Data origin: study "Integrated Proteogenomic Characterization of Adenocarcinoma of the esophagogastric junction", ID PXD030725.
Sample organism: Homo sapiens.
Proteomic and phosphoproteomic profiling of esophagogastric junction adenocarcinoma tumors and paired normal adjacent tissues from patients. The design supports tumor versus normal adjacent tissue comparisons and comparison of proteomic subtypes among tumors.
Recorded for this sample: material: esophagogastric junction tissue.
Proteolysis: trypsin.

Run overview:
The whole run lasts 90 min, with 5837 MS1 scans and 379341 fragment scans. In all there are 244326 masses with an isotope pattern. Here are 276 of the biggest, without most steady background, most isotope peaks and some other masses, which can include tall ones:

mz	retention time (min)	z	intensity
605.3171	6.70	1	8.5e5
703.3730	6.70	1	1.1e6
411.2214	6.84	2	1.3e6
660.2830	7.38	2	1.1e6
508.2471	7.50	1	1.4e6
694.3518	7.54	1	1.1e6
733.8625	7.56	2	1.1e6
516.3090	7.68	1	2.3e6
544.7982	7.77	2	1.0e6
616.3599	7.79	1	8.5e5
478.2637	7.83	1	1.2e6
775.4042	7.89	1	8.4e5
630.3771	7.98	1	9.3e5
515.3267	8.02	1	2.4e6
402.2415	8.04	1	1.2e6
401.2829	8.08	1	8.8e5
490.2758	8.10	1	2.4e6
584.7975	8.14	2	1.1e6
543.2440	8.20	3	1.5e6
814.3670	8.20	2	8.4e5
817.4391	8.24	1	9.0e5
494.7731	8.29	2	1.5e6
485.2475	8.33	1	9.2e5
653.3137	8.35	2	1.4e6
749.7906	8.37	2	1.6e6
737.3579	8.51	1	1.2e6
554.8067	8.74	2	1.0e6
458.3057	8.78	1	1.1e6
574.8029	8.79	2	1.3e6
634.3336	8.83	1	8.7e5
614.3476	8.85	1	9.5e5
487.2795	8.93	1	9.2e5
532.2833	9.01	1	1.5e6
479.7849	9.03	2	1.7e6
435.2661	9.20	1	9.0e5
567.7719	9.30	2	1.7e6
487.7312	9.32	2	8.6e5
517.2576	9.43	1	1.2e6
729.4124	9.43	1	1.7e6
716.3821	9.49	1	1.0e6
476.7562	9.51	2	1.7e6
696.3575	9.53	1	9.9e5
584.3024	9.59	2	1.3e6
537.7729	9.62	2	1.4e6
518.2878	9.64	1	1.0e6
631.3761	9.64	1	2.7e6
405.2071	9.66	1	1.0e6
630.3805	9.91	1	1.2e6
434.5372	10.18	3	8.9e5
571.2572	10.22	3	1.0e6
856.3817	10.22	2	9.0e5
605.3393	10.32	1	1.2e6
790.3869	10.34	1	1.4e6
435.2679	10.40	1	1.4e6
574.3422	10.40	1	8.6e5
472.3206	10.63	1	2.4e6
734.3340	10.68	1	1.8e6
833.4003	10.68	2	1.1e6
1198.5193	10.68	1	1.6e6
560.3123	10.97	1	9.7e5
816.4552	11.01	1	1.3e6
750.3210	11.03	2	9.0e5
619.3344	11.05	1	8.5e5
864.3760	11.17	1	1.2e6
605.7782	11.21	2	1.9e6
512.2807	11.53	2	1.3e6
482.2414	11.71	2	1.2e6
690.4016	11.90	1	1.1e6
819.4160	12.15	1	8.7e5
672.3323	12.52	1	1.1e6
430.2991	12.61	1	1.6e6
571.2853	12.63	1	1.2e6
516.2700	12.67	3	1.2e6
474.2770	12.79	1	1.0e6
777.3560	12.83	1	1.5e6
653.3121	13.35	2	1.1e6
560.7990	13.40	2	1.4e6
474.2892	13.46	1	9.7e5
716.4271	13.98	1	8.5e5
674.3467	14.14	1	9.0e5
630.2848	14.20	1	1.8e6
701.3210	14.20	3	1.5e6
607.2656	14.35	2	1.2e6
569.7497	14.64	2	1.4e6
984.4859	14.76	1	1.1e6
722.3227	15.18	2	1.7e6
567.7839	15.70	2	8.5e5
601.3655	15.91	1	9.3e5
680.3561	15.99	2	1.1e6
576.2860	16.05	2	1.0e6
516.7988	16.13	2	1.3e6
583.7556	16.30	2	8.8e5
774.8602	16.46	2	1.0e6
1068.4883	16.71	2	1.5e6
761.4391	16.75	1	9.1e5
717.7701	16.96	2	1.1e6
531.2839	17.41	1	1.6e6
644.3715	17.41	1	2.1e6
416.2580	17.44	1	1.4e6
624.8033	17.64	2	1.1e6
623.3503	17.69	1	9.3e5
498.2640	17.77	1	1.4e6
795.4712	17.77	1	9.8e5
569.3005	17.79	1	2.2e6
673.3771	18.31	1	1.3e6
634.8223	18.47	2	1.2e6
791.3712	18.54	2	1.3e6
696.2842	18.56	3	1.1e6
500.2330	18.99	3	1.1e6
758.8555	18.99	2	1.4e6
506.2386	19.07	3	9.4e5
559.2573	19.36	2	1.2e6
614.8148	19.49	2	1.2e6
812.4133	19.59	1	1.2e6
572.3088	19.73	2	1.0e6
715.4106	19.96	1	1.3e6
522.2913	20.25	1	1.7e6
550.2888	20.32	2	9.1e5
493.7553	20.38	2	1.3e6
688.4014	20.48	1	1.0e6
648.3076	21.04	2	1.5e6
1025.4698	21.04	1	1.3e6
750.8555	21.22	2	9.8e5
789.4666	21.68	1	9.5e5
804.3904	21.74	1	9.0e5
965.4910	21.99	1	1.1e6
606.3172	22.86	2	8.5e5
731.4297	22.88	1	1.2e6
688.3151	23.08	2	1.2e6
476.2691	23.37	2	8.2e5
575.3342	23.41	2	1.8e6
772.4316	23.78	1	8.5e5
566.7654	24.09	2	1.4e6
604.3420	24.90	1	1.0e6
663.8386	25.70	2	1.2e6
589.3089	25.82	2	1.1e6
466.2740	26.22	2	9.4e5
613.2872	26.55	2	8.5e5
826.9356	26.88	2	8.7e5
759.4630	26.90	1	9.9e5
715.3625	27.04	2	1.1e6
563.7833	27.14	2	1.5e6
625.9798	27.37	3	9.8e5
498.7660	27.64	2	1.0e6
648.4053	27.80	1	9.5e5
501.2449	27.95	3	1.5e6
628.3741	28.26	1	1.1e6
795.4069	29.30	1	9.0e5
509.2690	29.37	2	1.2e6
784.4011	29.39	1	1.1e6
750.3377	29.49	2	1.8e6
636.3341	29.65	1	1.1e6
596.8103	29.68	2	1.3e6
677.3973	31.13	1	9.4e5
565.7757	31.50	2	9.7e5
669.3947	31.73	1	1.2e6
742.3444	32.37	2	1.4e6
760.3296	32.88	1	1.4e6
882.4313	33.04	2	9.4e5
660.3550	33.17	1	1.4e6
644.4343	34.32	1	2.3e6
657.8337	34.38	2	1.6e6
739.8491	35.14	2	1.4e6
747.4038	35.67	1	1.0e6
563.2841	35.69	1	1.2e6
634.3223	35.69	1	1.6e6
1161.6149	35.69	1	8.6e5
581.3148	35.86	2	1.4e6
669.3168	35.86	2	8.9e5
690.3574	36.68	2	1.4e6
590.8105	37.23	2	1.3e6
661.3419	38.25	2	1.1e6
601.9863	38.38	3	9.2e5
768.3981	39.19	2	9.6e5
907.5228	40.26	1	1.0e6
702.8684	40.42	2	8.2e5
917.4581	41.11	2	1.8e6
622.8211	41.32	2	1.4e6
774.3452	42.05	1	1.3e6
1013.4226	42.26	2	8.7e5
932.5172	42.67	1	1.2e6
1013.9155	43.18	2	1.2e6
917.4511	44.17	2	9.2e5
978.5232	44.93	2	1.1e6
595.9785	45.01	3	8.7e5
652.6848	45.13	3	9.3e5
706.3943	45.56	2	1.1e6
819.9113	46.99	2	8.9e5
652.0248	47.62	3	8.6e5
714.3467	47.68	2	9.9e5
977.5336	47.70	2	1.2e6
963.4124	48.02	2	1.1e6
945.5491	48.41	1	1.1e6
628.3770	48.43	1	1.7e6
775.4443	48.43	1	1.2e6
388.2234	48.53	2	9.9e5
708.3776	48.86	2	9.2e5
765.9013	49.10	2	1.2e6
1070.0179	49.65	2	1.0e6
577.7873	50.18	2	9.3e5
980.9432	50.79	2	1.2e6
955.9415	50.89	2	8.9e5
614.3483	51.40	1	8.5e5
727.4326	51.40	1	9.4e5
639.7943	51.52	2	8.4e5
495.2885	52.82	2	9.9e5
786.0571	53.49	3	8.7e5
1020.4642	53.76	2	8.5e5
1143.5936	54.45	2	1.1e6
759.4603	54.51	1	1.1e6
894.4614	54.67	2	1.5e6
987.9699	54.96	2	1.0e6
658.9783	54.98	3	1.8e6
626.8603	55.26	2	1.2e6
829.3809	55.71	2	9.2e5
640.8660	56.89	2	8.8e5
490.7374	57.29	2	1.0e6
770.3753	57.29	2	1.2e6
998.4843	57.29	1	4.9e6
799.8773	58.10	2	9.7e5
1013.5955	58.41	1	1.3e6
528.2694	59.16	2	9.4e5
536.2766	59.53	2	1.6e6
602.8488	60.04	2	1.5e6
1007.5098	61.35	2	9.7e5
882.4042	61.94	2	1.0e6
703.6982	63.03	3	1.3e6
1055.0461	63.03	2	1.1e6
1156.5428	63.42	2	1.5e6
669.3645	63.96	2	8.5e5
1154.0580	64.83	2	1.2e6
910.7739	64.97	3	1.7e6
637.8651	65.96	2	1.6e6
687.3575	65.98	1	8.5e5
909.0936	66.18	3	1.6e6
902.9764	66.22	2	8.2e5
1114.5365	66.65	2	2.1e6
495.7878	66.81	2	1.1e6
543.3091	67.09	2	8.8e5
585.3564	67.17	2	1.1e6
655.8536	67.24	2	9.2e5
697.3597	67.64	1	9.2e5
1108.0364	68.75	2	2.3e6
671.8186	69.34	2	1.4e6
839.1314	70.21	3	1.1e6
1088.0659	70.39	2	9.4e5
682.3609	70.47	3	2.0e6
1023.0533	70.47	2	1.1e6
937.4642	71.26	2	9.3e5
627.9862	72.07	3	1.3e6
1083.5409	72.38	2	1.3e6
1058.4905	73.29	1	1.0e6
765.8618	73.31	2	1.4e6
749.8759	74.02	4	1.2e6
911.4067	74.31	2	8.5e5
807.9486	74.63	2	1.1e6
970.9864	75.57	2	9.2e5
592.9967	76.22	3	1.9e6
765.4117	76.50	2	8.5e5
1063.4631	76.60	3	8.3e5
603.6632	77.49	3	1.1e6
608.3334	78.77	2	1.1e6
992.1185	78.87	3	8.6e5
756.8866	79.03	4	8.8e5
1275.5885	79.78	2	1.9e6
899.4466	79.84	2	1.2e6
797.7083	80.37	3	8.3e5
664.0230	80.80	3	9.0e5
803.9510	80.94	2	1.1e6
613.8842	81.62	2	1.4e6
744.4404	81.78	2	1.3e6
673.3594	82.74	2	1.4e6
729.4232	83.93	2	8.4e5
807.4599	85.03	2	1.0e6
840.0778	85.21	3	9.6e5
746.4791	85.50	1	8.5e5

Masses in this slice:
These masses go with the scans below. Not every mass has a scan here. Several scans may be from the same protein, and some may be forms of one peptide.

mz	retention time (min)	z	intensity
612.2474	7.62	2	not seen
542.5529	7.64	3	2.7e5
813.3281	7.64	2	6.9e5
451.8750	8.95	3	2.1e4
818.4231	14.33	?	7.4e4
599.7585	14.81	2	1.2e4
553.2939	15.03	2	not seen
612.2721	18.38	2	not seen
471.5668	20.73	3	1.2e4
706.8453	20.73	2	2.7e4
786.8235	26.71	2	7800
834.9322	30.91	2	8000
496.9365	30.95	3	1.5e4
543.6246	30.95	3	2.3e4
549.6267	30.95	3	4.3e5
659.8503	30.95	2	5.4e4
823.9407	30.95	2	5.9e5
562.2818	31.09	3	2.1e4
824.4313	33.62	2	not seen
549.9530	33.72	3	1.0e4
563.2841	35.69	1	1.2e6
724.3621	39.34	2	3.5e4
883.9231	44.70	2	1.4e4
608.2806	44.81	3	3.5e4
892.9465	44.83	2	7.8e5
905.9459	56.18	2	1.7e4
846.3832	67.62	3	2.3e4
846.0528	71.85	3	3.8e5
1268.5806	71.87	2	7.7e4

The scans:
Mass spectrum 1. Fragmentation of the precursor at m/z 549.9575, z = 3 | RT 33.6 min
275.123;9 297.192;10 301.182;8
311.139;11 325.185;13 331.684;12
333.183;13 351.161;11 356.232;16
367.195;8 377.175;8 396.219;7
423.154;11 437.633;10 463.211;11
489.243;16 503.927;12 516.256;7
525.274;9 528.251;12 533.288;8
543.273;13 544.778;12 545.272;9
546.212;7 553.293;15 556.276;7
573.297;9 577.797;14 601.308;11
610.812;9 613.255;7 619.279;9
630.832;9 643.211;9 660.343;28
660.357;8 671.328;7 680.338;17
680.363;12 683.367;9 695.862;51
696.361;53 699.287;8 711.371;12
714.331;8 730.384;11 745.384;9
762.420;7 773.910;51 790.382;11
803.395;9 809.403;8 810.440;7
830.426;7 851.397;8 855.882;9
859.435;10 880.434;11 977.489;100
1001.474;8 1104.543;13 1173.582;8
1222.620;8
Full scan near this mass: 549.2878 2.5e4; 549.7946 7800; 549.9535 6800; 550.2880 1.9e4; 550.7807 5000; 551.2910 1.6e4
Explained peaks: [(333.183, "y3"), (533.288, "y5"), (680.363, "y6"), (809.403, "y7"), (880.434, "y8"), (977.489, "y9"), (489.243, "y9(2+)"), (553.293, "y10(2+)"), (610.812, "y11(2+)"), (660.343, "y12(2+)"), (695.862, "y13(2+)"), (773.910, "y15(2+)"), (543.273, "b6"), (331.684, "y6-18(2+)"), (544.778, "y10-17(2+)"), (525.274, "b6-18"), (297.192, "int KPA"), (696.361, "y13(2+)+i")]
Proposed peptide: TGVAVN(+0.98)KPAEFTVDAK
Confidence in the match: confident
Other contenders: none

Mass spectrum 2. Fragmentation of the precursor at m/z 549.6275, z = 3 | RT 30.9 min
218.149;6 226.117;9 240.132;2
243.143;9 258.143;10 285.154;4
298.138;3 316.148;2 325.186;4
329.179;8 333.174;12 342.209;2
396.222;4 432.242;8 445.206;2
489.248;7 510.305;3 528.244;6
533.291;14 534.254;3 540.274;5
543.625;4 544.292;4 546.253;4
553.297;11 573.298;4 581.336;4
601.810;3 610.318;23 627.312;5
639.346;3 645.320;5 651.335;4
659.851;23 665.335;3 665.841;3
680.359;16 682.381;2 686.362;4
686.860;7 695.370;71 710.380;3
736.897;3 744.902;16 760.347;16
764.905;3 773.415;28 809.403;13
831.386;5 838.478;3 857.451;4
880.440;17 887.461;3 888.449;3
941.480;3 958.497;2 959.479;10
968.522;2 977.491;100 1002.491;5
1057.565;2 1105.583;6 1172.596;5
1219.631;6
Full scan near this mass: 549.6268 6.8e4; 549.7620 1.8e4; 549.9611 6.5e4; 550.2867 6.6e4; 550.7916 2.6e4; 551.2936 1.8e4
Compared with scan 1, this peptide measures about 0.99 Da lighter. Shared peaks include scan 1's y3, y5, y6, y7, y8, y9, y9(2+) and y10(2+). Moved by the same mass, divided by the ion's charge: that scan's y11(2+) to 610.318, y12(2+) to 659.851, y13(2+) to 695.370, y15(2+) to 773.415.
Explained peaks: [(218.149, "y2"), (333.174, "y3"), (432.242, "y4"), (533.291, "y5"), (680.359, "y6"), (809.403, "y7"), (880.440, "y8"), (977.491, "y9"), (489.248, "y9(2+)"), (1105.583, "y10"), (553.297, "y10(2+)"), (1219.631, "y11"), (610.318, "y11(2+)"), (659.851, "y12(2+)"), (695.370, "y13(2+)"), (744.902, "y14(2+)"), (773.415, "y15(2+)"), (258.143, "b3"), (329.179, "b4"), (838.478, "b9"), (316.148, "y3-17"), (959.479, "y9-18"), (544.292, "y10-18(2+)"), (601.810, "y11-17(2+)"), (651.335, "y12-17(2+)"), (686.362, "y13-18(2+)"), (686.860, "y13-17(2+)"), (764.905, "y15-17(2+)"), (240.132, "b3-18"), (543.625, "parent-18(3+)"), (243.143, "int NK"), (285.154, "int AVN"), (298.138, "int PAE"), (445.206, "int PAEF"), (546.253, "int PAEFT"), (645.320, "int PAEFTV")]
Proposed peptide: TGVAVNKPAEFTVDAK
Confidence in the match: confident
Other contenders: none

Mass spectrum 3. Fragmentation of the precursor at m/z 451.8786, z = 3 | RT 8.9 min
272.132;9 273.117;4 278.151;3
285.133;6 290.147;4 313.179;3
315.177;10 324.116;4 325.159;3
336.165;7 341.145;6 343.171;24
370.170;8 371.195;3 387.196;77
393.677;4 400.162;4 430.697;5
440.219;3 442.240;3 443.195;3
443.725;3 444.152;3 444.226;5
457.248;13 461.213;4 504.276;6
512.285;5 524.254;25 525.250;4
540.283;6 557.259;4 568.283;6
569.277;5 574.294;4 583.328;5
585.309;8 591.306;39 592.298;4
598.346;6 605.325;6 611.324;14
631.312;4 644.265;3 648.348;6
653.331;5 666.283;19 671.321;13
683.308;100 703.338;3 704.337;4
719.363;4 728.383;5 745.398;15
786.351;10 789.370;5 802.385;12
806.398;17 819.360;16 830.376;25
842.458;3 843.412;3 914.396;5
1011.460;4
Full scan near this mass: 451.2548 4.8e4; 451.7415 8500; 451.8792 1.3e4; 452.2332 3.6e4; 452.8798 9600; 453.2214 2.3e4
Explained peaks: [(290.147, "y2"), (387.196, "y3"), (524.254, "y4"), (671.321, "y5"), (336.165, "y5(2+)"), (786.351, "y6"), (393.677, "y6(2+)"), (914.396, "y7"), (1011.460, "y8"), (272.132, "b2"), (343.171, "b3"), (440.219, "b4"), (568.283, "b5"), (683.308, "b6"), (830.376, "b7"), (273.117, "y2-17"), (370.170, "y3-17"), (325.159, "b3-18"), (666.283, "b6-17"), (315.177, "a3"), (540.283, "a5"), (802.385, "a7"), (285.133, "int FH"), (341.145, "int PQD"), (400.162, "int DFH")]
Proposed peptide: RDAPQDFHPDR
Confidence in the match: confident
Other contenders: none

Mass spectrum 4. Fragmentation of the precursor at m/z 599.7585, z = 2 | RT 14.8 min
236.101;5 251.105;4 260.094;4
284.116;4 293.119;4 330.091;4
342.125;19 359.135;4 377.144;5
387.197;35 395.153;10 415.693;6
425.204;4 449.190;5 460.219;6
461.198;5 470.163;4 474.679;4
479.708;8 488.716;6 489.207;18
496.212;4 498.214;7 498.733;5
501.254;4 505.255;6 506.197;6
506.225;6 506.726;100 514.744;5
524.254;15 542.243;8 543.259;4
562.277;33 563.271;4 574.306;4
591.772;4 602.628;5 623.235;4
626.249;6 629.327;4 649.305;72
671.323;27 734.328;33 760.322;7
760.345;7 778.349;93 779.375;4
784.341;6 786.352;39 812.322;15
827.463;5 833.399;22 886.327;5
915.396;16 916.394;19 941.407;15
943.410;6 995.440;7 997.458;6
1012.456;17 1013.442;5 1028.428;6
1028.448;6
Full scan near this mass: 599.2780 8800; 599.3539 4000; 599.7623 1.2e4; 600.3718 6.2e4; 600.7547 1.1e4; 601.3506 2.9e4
Compared with scan 3, this peptide measures about 155.11 Da lighter. Recurring here: that scan's y3, y4, y5 and y6.
Explained peaks: [(387.197, "y3"), (524.254, "y4"), (671.323, "y5"), (786.352, "y6"), (915.396, "y7"), (1012.456, "y8"), (506.726, "y8(2+)"), (542.243, "y9(2+)"), (812.322, "b7"), (449.190, "y7-18(2+)"), (995.440, "y8-17"), (498.214, "y8-17(2+)"), (395.153, "b4-18")]
Proposed peptide: DAPQ(+0.98)DFHPDR
Confidence in the match: confident
Other contenders: none

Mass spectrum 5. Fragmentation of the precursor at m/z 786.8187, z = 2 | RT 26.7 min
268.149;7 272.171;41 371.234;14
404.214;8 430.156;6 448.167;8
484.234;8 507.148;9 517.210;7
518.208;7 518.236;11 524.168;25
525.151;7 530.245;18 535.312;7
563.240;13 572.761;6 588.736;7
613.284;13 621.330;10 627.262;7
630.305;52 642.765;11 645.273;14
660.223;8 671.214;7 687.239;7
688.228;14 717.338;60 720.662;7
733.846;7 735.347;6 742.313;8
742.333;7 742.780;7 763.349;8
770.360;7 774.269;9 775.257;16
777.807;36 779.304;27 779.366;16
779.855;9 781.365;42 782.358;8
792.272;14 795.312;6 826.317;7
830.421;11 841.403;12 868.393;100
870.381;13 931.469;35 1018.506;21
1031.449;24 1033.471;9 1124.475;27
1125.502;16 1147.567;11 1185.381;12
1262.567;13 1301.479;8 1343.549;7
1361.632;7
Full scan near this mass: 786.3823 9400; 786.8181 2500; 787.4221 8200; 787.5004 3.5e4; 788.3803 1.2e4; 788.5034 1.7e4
Explained peaks: [(272.171, "y2"), (371.234, "y3"), (621.330, "y5"), (781.365, "y6"), (868.393, "y7"), (1031.449, "y8"), (1343.549, "y12"), (792.272, "b8"), (1301.479, "b12"), (763.349, "y6-18"), (524.168, "b6-18"), (525.151, "b6-17"), (687.239, "b7-18"), (688.228, "b7-17"), (774.269, "b8-18"), (775.257, "b8-17"), (1185.381, "b11-17"), (777.807, "parent-18(2+)")]
Proposed peptide: DNGN(-17.03)GTYSC(+57.02)SYVPR
Confidence in the match: tentative
Other contenders: DN(-17.03)GNGTYSC(+57.02)SYVPR (doubtful)
Too few site-determining ions to place the modification firmly.

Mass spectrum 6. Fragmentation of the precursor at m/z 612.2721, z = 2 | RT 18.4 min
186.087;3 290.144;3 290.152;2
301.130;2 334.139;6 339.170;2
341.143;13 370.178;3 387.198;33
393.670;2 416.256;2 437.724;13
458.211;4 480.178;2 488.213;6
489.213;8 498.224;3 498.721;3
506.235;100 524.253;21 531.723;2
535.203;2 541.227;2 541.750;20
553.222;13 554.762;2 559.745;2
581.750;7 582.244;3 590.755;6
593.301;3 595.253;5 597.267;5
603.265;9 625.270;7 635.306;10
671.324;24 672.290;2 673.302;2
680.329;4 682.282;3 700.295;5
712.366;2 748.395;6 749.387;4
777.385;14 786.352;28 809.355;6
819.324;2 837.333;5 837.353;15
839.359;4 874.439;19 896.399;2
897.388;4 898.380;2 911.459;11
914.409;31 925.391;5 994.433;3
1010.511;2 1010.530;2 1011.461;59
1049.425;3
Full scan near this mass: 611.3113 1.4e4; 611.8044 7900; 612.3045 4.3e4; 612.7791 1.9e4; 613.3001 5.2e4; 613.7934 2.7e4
Compared with scan 4, the neutral mass is about 25.03 Da heavier. Recurring here: that scan's y3, y4, y5 and y6. Shifted by that mass: scan 4's b7 to 837.353.
Explained peaks: [(290.144, "y2"), (387.198, "y3"), (524.253, "y4"), (671.324, "y5"), (786.352, "y6"), (914.409, "y7"), (1011.461, "y8"), (506.235, "y8(2+)"), (541.750, "y9(2+)"), (553.222, "b5"), (700.295, "b6"), (837.353, "b7"), (1049.425, "b9"), (896.399, "y7-18"), (897.388, "y7-17"), (994.433, "y8-17"), (682.282, "b6-18"), (809.355, "a7"), (603.265, "parent-18(2+)"), (341.143, "int PQD"), (488.213, "int PQDF"), (625.270, "int PQDFH")]
Proposed peptide: (+26.02)-DAPQDFHPDR
Confidence in the match: fairly confident
Other contenders: none

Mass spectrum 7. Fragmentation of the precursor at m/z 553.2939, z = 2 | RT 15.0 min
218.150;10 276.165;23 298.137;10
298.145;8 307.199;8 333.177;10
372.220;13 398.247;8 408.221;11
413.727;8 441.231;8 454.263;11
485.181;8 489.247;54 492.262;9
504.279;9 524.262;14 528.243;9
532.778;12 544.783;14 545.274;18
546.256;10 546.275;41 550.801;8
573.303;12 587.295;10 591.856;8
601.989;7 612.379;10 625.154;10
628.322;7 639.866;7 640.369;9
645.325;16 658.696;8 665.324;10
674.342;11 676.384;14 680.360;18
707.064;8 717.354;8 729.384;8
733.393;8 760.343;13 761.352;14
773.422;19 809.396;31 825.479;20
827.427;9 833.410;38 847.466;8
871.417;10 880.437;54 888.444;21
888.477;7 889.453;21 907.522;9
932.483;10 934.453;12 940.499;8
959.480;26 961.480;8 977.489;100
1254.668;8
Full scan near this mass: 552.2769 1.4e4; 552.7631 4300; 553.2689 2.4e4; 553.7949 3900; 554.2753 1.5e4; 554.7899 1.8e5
Against scan 2, this peptide measures about 541.29 Da lighter. Shared peaks include that scan's y2, y3, y6, y7, y8, y9 and y9(2+).
Explained peaks: [(218.150, "y2"), (333.177, "y3"), (680.360, "y6"), (809.396, "y7"), (880.437, "y8"), (977.489, "y9"), (489.247, "y9(2+)"), (573.303, "b5"), (674.342, "b6"), (773.422, "b7"), (888.444, "b8"), (959.480, "b9"), (408.221, "b4-18"), (871.417, "b8-17"), (544.783, "parent-17(2+)"), (298.137, "int PAE"), (546.256, "int PAEFT"), (645.325, "int PAEFTV"), (889.453, "b8+i")]
Proposed peptide: KPAEFTVDAK
Confidence in the match: confident
Other contenders: none

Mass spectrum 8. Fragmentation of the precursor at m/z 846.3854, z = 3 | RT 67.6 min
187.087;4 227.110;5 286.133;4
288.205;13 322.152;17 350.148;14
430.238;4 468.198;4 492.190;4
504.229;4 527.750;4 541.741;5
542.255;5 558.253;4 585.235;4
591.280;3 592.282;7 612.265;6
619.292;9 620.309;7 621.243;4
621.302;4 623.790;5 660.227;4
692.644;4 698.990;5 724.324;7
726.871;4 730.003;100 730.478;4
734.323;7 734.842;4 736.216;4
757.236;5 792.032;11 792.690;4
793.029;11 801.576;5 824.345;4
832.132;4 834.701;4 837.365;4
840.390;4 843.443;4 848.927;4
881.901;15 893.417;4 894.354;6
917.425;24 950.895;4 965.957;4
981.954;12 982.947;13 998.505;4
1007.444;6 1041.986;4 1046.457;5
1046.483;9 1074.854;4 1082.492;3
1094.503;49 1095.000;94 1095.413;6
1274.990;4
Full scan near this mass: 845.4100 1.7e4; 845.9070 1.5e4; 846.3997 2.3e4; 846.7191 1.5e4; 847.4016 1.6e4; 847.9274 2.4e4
Explained peaks: [(288.205, "y2"), (734.323, "y6"), (894.354, "y7"), (1007.444, "y8"), (504.229, "y8(2+)"), (881.901, "y15(2+)"), (917.425, "y16(2+)"), (981.954, "y17(2+)"), (1094.503, "y19(2+)"), (730.003, "y19(3+)"), (792.032, "y20(3+)"), (350.148, "b2"), (893.417, "b15-18(2+)"), (322.152, "a2"), (840.390, "parent-18(3+)"), (612.265, "int PQEAGE"), (1095.000, "y19(2+)+i")]
Proposed peptide: YWPQEAGEYAVHVLC(+57.02)N(+0.98)SEDIR
Confidence in the match: fairly confident
Other contenders: none

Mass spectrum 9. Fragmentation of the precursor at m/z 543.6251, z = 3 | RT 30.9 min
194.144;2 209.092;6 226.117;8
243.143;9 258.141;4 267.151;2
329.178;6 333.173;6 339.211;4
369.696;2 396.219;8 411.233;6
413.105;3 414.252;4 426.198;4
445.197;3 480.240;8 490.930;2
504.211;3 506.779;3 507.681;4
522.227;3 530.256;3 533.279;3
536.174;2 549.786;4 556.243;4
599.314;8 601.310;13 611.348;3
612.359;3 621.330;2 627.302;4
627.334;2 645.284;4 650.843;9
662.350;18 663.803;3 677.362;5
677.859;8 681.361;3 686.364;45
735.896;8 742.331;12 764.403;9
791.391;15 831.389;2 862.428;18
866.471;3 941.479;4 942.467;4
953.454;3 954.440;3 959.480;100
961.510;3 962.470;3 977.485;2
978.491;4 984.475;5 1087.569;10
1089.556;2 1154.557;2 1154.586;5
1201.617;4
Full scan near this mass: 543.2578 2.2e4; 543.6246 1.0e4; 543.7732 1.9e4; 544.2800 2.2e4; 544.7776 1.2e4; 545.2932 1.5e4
Explained peaks: -
Proposed peptide: no peptide assigned

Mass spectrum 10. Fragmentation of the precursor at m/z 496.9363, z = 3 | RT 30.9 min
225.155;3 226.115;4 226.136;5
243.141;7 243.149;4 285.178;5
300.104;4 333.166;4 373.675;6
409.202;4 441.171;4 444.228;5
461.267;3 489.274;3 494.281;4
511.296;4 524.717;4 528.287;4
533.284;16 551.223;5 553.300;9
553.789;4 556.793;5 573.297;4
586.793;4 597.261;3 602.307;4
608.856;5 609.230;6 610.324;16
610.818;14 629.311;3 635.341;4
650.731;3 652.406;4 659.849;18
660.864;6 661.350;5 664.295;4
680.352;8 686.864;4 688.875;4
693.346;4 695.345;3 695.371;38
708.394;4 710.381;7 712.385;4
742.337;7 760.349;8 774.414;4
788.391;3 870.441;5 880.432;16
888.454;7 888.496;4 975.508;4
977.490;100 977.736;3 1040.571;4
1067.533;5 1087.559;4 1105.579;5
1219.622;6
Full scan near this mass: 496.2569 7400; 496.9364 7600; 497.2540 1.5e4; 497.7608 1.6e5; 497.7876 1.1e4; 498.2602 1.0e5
Compared with scan 2, this peptide measures about 158.07 Da lighter. The two peak together, so the shorter may have broken off the longer in the ion source. Recurring here: scan 2's y8, y9, y10, y10(2+), y11, y11(2+), y12(2+) and y13(2+).
Explained peaks: [(533.284, "y5"), (680.352, "y6"), (880.432, "y8"), (977.490, "y9"), (1105.579, "y10"), (553.300, "y10(2+)"), (1219.622, "y11"), (610.324, "y11(2+)"), (659.849, "y12(2+)"), (695.371, "y13(2+)"), (1087.559, "y10-18"), (686.864, "y13-17(2+)")]
Proposed peptide: VAVNKPAEFTVDAK
Confidence in the match: confident
Other contenders: none

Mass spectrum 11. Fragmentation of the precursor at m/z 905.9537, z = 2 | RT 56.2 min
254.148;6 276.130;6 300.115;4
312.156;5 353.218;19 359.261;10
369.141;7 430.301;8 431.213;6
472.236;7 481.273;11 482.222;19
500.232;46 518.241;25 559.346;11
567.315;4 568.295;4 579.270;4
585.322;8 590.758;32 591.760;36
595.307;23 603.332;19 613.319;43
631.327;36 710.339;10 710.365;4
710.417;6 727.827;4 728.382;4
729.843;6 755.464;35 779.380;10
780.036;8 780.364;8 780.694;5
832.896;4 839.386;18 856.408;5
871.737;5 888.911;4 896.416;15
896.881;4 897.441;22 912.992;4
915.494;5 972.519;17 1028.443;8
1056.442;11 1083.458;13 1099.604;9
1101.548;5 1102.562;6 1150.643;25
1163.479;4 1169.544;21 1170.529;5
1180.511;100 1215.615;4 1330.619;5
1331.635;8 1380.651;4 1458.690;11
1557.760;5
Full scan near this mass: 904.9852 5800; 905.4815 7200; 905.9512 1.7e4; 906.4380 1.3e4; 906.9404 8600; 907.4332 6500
Explained peaks: [(359.261, "y3"), (430.301, "y4"), (559.346, "y5"), (755.464, "y7"), (915.494, "y8"), (972.519, "y9"), (1101.548, "y10"), (1215.615, "y11"), (1330.619, "y12"), (1458.690, "y13"), (729.843, "y13(2+)"), (1557.760, "y14"), (779.380, "y14(2+)"), (254.148, "b2"), (353.218, "b3"), (481.273, "b4"), (710.339, "b6"), (839.386, "b7"), (896.416, "b8"), (1056.442, "b9"), (579.270, "b5-17"), (1028.443, "a9"), (897.441, "parent-17(2+)")]
Proposed peptide: (+26.02)-VQVQDNEGC(+57.02)PVEALVK
Confidence in the match: fairly confident
Other contenders: none

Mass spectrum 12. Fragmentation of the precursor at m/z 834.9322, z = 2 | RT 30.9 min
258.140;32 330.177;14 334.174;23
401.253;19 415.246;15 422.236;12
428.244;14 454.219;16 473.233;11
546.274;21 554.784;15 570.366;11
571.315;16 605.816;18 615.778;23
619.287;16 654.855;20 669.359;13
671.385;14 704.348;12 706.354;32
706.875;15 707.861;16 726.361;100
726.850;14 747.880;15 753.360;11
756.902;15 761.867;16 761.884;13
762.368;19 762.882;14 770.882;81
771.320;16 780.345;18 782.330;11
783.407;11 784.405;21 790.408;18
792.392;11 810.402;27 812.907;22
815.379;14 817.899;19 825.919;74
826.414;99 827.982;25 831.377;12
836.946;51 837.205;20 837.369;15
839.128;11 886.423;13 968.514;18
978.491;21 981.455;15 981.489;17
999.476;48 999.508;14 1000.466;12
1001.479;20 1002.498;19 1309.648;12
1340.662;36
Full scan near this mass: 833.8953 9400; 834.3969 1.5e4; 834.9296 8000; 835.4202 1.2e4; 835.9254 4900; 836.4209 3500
Compared with scan 2, this peptide measures about 21.99 Da heavier. Recurring here: scan 2's b3. Shifted by that mass, divided by the ion's charge: that scan's y4 to 454.219, y7 to 831.377, y9 to 999.476, y13(2+) to 706.354, y15(2+) to 784.405.
Explained peaks: [(454.219, "y4"), (831.377, "y7"), (999.476, "y9"), (1340.662, "y12"), (706.354, "y13(2+)"), (784.405, "y15(2+)"), (258.140, "b3"), (428.244, "b5"), (726.361, "b14(2+)"), (761.884, "b15(2+)"), (981.455, "y9-18"), (753.360, "b15-17(2+)"), (825.919, "parent-18(2+)"), (826.414, "parent-17(2+)")]
Proposed peptide: TGVAVNKPAEFTVDAK, carrying a sodium ion in place of a proton (+21.982 Da) at an undetermined site
Confidence in the match: fairly confident
Other contenders: none

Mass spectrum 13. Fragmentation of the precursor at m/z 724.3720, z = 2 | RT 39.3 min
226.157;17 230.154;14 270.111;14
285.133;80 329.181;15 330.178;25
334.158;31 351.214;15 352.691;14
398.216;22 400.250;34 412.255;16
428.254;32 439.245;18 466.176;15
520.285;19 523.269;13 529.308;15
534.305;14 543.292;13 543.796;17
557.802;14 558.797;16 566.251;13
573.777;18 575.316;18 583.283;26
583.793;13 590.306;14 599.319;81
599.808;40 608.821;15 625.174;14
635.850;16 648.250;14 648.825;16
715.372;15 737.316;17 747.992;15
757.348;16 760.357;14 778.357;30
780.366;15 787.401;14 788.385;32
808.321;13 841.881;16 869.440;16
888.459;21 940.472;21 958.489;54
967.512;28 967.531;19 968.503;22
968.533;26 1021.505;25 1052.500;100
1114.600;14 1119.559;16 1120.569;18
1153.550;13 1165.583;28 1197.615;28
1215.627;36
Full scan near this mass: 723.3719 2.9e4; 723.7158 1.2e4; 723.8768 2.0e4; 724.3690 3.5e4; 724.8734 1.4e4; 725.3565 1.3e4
Against scan 2, the neutral mass is about 199.13 Da lighter. Shared peaks include scan 2's b4. Shifted by that mass: that scan's y5 to 334.158 (y3 here), y9 to 778.357 (y7 here).
Explained peaks: [(334.158, "y3"), (778.357, "y7"), (1119.559, "y10"), (329.181, "b4"), (428.254, "b5"), (967.512, "b10"), (557.802, "b11(2+)"), (1215.627, "b12"), (760.357, "y7-18"), (1197.615, "b12-18"), (599.319, "b12-18(2+)"), (599.808, "b12-17(2+)"), (400.250, "a5"), (715.372, "parent-18(2+)"), (1120.569, "y10+i")]
Proposed peptide: TGVAVNKPAEFTVD
Confidence in the match: tentative
Other contenders: none

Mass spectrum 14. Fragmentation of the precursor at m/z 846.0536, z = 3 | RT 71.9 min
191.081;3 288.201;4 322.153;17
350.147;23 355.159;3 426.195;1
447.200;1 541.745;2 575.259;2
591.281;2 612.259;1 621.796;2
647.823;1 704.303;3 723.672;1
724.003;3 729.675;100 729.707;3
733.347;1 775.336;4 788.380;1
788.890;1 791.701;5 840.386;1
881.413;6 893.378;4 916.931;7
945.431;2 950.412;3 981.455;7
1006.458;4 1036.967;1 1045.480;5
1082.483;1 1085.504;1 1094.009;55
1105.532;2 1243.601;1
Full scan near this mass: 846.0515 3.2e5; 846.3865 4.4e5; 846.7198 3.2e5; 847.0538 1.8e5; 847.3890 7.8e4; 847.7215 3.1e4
Compared with scan 8, the neutral mass is about 1.00 Da lighter. Shared peaks include that scan's b2 and y2. Moved by the same mass, divided by the ion's charge: that scan's y7 to 893.378, y8 to 1006.458, y15(2+) to 881.413, y16(2+) to 916.931, y17(2+) to 981.455.
Explained peaks: [(288.201, "y2"), (733.347, "y6"), (893.378, "y7"), (1006.458, "y8"), (1105.532, "y9"), (621.796, "y10(2+)"), (788.380, "y13(2+)"), (881.413, "y15(2+)"), (916.931, "y16(2+)"), (981.455, "y17(2+)"), (1045.480, "y18(2+)"), (1094.009, "y19(2+)"), (729.675, "y19(3+)"), (791.701, "y20(3+)"), (350.147, "b2"), (447.200, "b3"), (575.259, "b4"), (704.303, "b5"), (775.336, "b6"), (1036.967, "y18-17(2+)"), (1085.504, "y19-17(2+)"), (950.412, "b16-18(2+)"), (322.153, "a2"), (840.386, "parent-17(3+)"), (355.159, "int PQE"), (426.195, "int PQEA"), (612.259, "int PQEAGE")]
Proposed peptide: YWPQEAGEYAVHVLC(+57.02)NSEDIR
Confidence in the match: confident
Other contenders: none

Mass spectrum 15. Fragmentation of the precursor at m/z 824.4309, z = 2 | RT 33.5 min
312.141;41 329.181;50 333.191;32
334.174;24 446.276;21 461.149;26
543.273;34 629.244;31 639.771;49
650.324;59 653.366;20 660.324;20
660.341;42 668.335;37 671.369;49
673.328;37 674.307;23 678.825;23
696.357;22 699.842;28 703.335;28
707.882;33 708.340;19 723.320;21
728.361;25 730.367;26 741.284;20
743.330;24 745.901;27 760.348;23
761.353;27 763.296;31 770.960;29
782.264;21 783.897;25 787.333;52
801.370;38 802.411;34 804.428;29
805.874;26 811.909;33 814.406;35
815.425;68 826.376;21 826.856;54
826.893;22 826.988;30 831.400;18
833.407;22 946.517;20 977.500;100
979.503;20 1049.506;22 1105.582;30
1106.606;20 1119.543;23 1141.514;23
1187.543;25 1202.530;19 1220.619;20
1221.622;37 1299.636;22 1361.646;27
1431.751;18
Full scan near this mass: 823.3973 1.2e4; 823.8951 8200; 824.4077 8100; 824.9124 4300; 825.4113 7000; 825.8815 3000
Same neutral mass as scan 1, at another charge and at about the same time. Recurring here: that scan's b6, y9 and y12(2+).
Explained peaks: [(977.500, "y9"), (1105.582, "y10"), (1220.619, "y11"), (660.341, "y12(2+)"), (329.181, "b4"), (543.273, "b6"), (671.369, "b7"), (653.366, "b7-18"), (815.425, "parent-18(2+)")]
Proposed peptide: TGVAVN(+0.98)KPAEFTVDAK
Confidence in the match: tentative
Other contenders: none

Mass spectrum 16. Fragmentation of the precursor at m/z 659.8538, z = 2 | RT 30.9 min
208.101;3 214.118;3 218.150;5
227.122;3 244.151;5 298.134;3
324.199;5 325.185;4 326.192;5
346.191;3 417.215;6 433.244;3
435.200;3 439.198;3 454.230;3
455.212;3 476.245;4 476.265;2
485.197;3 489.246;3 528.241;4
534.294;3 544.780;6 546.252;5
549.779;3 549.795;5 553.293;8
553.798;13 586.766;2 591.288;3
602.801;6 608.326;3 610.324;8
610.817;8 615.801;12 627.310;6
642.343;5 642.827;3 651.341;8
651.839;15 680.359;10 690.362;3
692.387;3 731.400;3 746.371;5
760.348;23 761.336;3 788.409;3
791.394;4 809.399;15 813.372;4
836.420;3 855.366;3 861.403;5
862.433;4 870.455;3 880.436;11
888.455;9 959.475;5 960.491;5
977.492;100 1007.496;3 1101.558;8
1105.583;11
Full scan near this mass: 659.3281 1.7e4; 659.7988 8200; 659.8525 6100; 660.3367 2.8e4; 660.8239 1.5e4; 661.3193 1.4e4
Against scan 10, the neutral mass is about 170.09 Da lighter. The two peak together, so the shorter may have broken off the longer in the ion source. Shared peaks include that scan's y6, y8, y9, y10, y10(2+) and y11(2+).
Explained peaks: [(218.150, "y2"), (680.359, "y6"), (809.399, "y7"), (880.436, "y8"), (977.492, "y9"), (489.246, "y9(2+)"), (1105.583, "y10"), (553.293, "y10(2+)"), (610.324, "y11(2+)"), (214.118, "b2"), (1101.558, "b10"), (791.394, "y7-18"), (862.433, "y8-18"), (959.475, "y9-18"), (544.780, "y10-17(2+)"), (324.199, "b3-18"), (325.185, "b3-17"), (651.341, "parent-17(2+)"), (546.252, "int PAEFT")]
Proposed peptide: VNKPAEFTVDAK
Confidence in the match: confident
Other contenders: none

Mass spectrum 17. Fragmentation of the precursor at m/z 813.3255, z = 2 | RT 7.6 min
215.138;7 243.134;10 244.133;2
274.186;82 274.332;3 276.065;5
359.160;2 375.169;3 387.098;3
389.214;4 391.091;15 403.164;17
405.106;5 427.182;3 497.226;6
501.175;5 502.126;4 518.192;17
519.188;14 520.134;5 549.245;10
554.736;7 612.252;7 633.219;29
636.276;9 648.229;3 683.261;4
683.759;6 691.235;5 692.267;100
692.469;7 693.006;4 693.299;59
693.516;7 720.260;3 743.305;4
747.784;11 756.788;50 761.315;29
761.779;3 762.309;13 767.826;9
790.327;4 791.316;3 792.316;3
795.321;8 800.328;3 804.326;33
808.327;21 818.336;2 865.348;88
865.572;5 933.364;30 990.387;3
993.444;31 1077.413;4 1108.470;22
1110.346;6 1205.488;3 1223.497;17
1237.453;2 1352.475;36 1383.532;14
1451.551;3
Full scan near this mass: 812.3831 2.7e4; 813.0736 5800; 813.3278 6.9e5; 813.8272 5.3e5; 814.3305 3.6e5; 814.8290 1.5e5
Explained peaks: [(274.186, "y2"), (389.214, "y3"), (549.245, "y4"), (636.276, "y5"), (693.299, "y6"), (808.327, "y7"), (865.348, "y8"), (993.444, "y9"), (497.226, "y9(2+)"), (1108.470, "y10"), (554.736, "y10(2+)"), (1223.497, "y11"), (612.252, "y11(2+)"), (1383.532, "y12"), (692.267, "y12(2+)"), (756.788, "y13(2+)"), (243.134, "b2"), (403.164, "b3"), (518.192, "b4"), (633.219, "b5"), (761.315, "b6"), (818.336, "b7"), (933.364, "b8"), (990.387, "b9"), (1077.413, "b10"), (1237.453, "b11"), (1352.475, "b12"), (1451.551, "b13"), (1205.488, "y11-18"), (683.261, "y12-18(2+)"), (683.759, "y12-17(2+)"), (747.784, "y13-18(2+)"), (743.305, "b6-18"), (800.328, "b7-18"), (215.138, "a2"), (375.169, "a3"), (804.326, "parent-18(2+)"), (276.065, "int C(+57.02)D"), (387.098, "int EC(+57.02)D-18"), (391.091, "int C(+57.02)DD"), (405.106, "int EC(+57.02)D"), (519.188, "int C(+57.02)DDK"), (520.134, "int EC(+57.02)DD")]
Proposed peptide: IEC(+57.02)DDKGDGSC(+57.02)DVR
Confidence in the match: confident
Other contenders: none

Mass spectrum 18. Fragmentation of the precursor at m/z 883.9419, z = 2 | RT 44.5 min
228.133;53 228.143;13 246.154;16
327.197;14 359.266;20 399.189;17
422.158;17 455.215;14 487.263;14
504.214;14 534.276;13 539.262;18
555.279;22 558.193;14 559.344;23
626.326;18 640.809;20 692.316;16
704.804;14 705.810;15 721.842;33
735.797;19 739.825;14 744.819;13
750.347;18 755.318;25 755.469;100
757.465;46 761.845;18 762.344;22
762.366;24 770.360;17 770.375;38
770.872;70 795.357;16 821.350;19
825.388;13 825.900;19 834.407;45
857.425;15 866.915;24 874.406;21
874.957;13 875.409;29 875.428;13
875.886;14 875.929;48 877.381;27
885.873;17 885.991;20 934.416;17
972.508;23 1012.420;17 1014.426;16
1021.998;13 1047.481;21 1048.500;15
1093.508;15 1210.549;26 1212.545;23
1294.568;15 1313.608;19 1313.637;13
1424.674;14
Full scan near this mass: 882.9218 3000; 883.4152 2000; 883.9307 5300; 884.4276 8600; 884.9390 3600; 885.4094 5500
Explained peaks: [(359.266, "y3"), (559.344, "y5"), (755.469, "y7"), (972.508, "y9"), (770.375, "y14(2+)"), (834.407, "y15(2+)"), (228.133, "b2"), (327.197, "b3"), (795.357, "b7"), (1012.420, "b9"), (825.388, "y15-18(2+)"), (825.900, "y15-17(2+)"), (534.276, "b5-18"), (875.428, "parent-17(2+)")]
Proposed peptide: VQVQD(-18.01)NEGC(+57.02)PVEALVK
Confidence in the match: doubtful
Other contenders: VQVQDNE(-18.01)GC(+57.02)PVEALVK (doubtful)
Too few site-determining ions to place the modification firmly.

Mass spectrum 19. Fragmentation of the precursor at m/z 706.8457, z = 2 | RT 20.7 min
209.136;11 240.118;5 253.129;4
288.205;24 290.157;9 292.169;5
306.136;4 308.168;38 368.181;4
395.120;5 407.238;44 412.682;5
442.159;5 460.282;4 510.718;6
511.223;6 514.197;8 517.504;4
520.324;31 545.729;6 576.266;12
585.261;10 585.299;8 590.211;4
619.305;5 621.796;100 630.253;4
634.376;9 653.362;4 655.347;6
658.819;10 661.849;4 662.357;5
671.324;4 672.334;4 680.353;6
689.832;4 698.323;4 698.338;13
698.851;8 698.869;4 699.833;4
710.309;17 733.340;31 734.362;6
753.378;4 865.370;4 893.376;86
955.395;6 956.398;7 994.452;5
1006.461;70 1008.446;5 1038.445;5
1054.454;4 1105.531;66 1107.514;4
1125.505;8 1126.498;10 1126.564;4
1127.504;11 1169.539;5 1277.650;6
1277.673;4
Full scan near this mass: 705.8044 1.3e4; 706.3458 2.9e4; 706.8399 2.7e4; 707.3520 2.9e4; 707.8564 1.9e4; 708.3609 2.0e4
Compared with scan 14, this peptide measures about 1123.46 Da lighter. The peaks in common include that scan's y2, y6, y7, y8, y9 and y10(2+).
Explained peaks: [(288.205, "y2"), (619.305, "y5"), (733.340, "y6"), (893.376, "y7"), (1006.461, "y8"), (1105.531, "y9"), (621.796, "y10(2+)"), (671.324, "y11(2+)"), (308.168, "b3"), (407.238, "b4"), (520.324, "b5"), (680.353, "b6"), (1125.505, "b10"), (290.157, "b3-18"), (662.357, "b6-18"), (698.338, "parent-17(2+)")]
Proposed peptide: AVHVLC(+57.02)NSEDIR
Confidence in the match: confident
Other contenders: none

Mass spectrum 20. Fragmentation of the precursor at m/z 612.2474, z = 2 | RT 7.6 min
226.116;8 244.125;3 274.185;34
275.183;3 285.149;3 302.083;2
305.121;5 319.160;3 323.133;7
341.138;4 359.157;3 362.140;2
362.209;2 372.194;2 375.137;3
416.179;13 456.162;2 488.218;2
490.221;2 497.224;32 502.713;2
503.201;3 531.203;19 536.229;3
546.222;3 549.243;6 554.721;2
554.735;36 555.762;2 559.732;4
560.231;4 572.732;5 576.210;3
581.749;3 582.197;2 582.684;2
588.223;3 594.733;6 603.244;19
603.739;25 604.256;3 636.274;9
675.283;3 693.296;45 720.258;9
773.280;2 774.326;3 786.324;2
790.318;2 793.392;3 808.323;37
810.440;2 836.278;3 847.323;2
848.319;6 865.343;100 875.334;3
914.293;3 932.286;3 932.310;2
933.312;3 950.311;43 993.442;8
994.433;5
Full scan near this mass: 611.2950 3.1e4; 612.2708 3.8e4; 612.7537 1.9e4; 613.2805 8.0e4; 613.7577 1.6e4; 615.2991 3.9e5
Relative to scan 17, this peptide measures about 402.16 Da lighter. The peaks in common include scan 17's y4, y5, y6, y7, y8, y9, y9(2+) and y10(2+). Moved by the same mass: that scan's b6 to 359.157 (b3 here), b7 to 416.179 (b4 here), b8 to 531.203 (b5 here), b9 to 588.223 (b6 here), b12 to 950.311 (b9 here).
Explained peaks: [(274.185, "y2"), (549.243, "y4"), (636.274, "y5"), (693.296, "y6"), (808.323, "y7"), (865.343, "y8"), (993.442, "y9"), (497.224, "y9(2+)"), (554.735, "y10(2+)"), (359.157, "b3"), (416.179, "b4"), (531.203, "b5"), (588.223, "b6"), (950.311, "b9"), (675.283, "y6-18"), (790.318, "y7-18"), (847.323, "y8-18"), (848.319, "y8-17"), (488.218, "y9-18(2+)"), (546.222, "y10-17(2+)"), (932.310, "b9-18"), (560.231, "a6"), (603.244, "parent-18(2+)"), (603.739, "parent-17(2+)")]
Proposed peptide: DDKGDGSC(+57.02)DVR
Confidence in the match: confident
Other contenders: none

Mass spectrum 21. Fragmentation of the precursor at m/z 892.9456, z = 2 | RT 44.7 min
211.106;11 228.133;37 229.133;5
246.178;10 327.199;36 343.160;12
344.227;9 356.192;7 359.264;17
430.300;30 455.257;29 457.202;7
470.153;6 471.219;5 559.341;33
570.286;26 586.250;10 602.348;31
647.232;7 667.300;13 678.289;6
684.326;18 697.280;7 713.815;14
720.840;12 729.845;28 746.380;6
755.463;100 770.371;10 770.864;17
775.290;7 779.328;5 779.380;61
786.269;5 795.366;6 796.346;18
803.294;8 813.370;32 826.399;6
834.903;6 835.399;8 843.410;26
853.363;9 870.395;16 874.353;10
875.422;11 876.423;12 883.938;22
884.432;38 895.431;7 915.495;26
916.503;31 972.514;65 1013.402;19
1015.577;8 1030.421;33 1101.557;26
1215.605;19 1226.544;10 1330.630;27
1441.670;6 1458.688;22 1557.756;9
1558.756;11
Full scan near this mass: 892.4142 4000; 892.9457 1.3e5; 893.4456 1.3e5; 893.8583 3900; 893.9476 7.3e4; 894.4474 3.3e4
Relative to scan 11, this peptide measures about 26.02 Da lighter. Recurring here: that scan's y9, y10, y11, y12, y13, y13(2+), y14 and y14(2+). Shifted by that mass: that scan's b2 to 228.133, b3 to 327.199, b4 to 455.257, b6 to 684.326, b7 to 813.370.
Explained peaks: [(246.178, "y2"), (359.264, "y3"), (430.300, "y4"), (559.341, "y5"), (755.463, "y7"), (915.495, "y8"), (972.514, "y9"), (1101.557, "y10"), (1215.605, "y11"), (1330.630, "y12"), (1458.688, "y13"), (729.845, "y13(2+)"), (1557.756, "y14"), (779.380, "y14(2+)"), (843.410, "y15(2+)"), (228.133, "b2"), (327.199, "b3"), (455.257, "b4"), (570.286, "b5"), (684.326, "b6"), (813.370, "b7"), (870.395, "b8"), (1030.421, "b9"), (1226.544, "b11"), (1441.670, "y13-17"), (720.840, "y13-18(2+)"), (770.371, "y14-18(2+)"), (770.864, "y14-17(2+)"), (834.903, "y15-17(2+)"), (211.106, "b2-17"), (667.300, "b6-17"), (795.366, "b7-18"), (796.346, "b7-17"), (853.363, "b8-17"), (1013.402, "b9-17"), (883.938, "parent-18(2+)"), (884.432, "parent-17(2+)"), (343.160, "int VQD"), (356.192, "int QVQ"), (457.202, "int VQDN"), (471.219, "int QVQD"), (835.399, "y15-17(2+)+i"), (1558.756, "y14+i")]
Proposed peptide: VQVQDNEGC(+57.02)PVEALVK
Confidence in the match: confident
Other contenders: none

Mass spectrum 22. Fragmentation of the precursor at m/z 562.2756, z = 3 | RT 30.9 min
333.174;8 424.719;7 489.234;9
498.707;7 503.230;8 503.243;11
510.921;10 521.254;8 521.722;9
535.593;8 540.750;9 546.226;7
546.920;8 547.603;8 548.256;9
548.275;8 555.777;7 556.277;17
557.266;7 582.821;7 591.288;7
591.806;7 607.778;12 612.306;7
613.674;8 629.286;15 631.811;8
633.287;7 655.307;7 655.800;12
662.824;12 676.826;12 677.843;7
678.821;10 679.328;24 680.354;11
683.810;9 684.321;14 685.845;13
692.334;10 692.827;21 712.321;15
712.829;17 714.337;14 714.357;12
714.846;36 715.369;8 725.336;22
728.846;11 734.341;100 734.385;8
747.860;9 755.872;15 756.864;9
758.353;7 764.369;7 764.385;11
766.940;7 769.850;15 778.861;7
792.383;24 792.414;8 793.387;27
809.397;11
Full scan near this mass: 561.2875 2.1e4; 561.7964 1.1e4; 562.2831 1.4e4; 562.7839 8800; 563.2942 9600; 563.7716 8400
Relative to scan 2, this peptide measures about 37.94 Da heavier. The peaks in common include that scan's y3 and y6. Moved by the same mass, divided by the ion's charge: scan 2's y11(2+) to 629.286, y12(2+) to 678.821, y13(2+) to 714.337, y15(2+) to 792.383.
Explained peaks: [(333.174, "y3"), (680.354, "y6"), (629.286, "y11(2+)"), (678.821, "y12(2+)"), (714.337, "y13(2+)"), (792.383, "y15(2+)"), (503.230, "b10(2+)"), (676.826, "b13(2+)"), (734.341, "b14(2+)"), (769.850, "b15(2+)"), (725.336, "b14-18(2+)"), (556.277, "parent-18(3+)")]
Proposed peptide: TGVAVNKPAEFTVDAK, carrying a calcium ion in place of two protons (+37.947 Da) at an undetermined site
Confidence in the match: fairly confident
Other contenders: none

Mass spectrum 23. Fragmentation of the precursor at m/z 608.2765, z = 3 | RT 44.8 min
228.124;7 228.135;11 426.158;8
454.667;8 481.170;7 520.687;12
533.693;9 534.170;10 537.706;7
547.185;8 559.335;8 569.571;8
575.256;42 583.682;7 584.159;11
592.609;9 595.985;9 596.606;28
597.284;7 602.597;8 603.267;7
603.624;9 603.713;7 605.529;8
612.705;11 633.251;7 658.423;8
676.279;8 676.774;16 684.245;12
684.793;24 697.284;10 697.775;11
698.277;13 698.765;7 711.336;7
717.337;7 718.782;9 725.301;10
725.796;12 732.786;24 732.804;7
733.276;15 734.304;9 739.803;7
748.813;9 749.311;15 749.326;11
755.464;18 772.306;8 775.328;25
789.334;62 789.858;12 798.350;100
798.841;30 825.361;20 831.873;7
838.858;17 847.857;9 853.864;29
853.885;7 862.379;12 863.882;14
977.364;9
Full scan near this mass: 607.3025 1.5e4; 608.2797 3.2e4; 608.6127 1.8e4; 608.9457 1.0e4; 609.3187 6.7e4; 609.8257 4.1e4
Explained peaks: [(559.335, "y5"), (658.423, "y6"), (755.464, "y7"), (684.793, "y12(2+)"), (748.813, "y13(2+)"), (798.350, "y14(2+)"), (862.379, "y15(2+)"), (575.256, "y15(3+)"), (228.135, "b2"), (676.279, "y12-17(2+)"), (739.803, "y13-18(2+)"), (789.858, "y14-17(2+)"), (853.864, "y15-17(2+)"), (602.597, "parent-17(3+)"), (749.311, "y13(2+)+i")]
Proposed peptide: VQVQDNEGC(+57.02)PVEALVK with a calcium ion in place of two protons (+37.947 Da); the site is not settled
Confidence in the match: tentative
Other contenders: none

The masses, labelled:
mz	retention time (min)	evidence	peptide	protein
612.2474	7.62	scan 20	DDKGDGSC(+57.02)DVR	FLNA (or a close relative)
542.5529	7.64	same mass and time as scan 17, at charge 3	IEC(+57.02)DDKGDGSC(+57.02)DVR	FLNA (or a close relative)
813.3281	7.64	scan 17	IEC(+57.02)DDKGDGSC(+57.02)DVR	FLNA (or a close relative)
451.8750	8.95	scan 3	RDAPQDFHPDR	FLNA
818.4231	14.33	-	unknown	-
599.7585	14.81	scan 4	DAPQ(+0.98)DFHPDR	FLNA
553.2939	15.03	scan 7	KPAEFTVDAK	FLNA
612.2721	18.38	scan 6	(+26.02)-DAPQDFHPDR	FLNA
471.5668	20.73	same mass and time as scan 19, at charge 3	AVHVLC(+57.02)NSEDIR	FLNA
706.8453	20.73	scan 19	AVHVLC(+57.02)NSEDIR	FLNA
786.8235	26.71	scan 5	DNGN(-17.03)GTYSC(+57.02)SYVPR (only a guess)	FLNA, if the peptide is right
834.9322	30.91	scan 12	TGVAVNKPAEFTVDAK plus a sodium ion in place of a proton (+21.982 Da), site not determined	FLNA
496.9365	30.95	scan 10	VAVNKPAEFTVDAK	FLNA
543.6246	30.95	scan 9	unknown	-
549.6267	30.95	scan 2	TGVAVNKPAEFTVDAK	FLNA
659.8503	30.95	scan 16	VNKPAEFTVDAK	FLNA
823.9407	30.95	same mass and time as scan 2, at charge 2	TGVAVNKPAEFTVDAK	FLNA
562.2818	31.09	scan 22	TGVAVNKPAEFTVDAK, carrying a calcium ion in place of two protons (+37.947 Da) at an undetermined site	FLNA
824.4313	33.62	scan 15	TGVAVN(+0.98)KPAEFTVDAK (uncertain)	FLNA, if the peptide is right
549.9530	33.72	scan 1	TGVAVN(+0.98)KPAEFTVDAK	FLNA
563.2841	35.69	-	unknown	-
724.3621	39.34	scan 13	TGVAVNKPAEFTVD (uncertain)	FLNA, if the peptide is right
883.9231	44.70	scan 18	VQVQD(-18.01)NEGC(+57.02)PVEALVK (only a guess)	FLNA, if the peptide is right
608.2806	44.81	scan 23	VQVQDNEGC(+57.02)PVEALVK, carrying a calcium ion in place of two protons (+37.947 Da) at an undetermined site (only a guess)	FLNA, if the peptide is right
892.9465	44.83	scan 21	VQVQDNEGC(+57.02)PVEALVK	FLNA
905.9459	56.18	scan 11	(+26.02)-VQVQDNEGC(+57.02)PVEALVK	FLNA
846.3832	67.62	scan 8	YWPQEAGEYAVHVLC(+57.02)N(+0.98)SEDIR	FLNA
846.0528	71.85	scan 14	YWPQEAGEYAVHVLC(+57.02)NSEDIR	FLNA
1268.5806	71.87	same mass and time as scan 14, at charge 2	YWPQEAGEYAVHVLC(+57.02)NSEDIR	FLNA

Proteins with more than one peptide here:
- Scans 1, 2, 3, 4, 6, 7, 8, 10, 11, 12, 14, 16, 17, 19, 20, 21 and 22: 11 peptides of Filamin-A (FLNA, P21333). These scans cover residues 621-655, 664-674, 685-700 and 709-724 of its 2647 residues. 2 of the peptides could also come from a close relative. Scans 5, 13, 15, 18 and 23 may belong here too.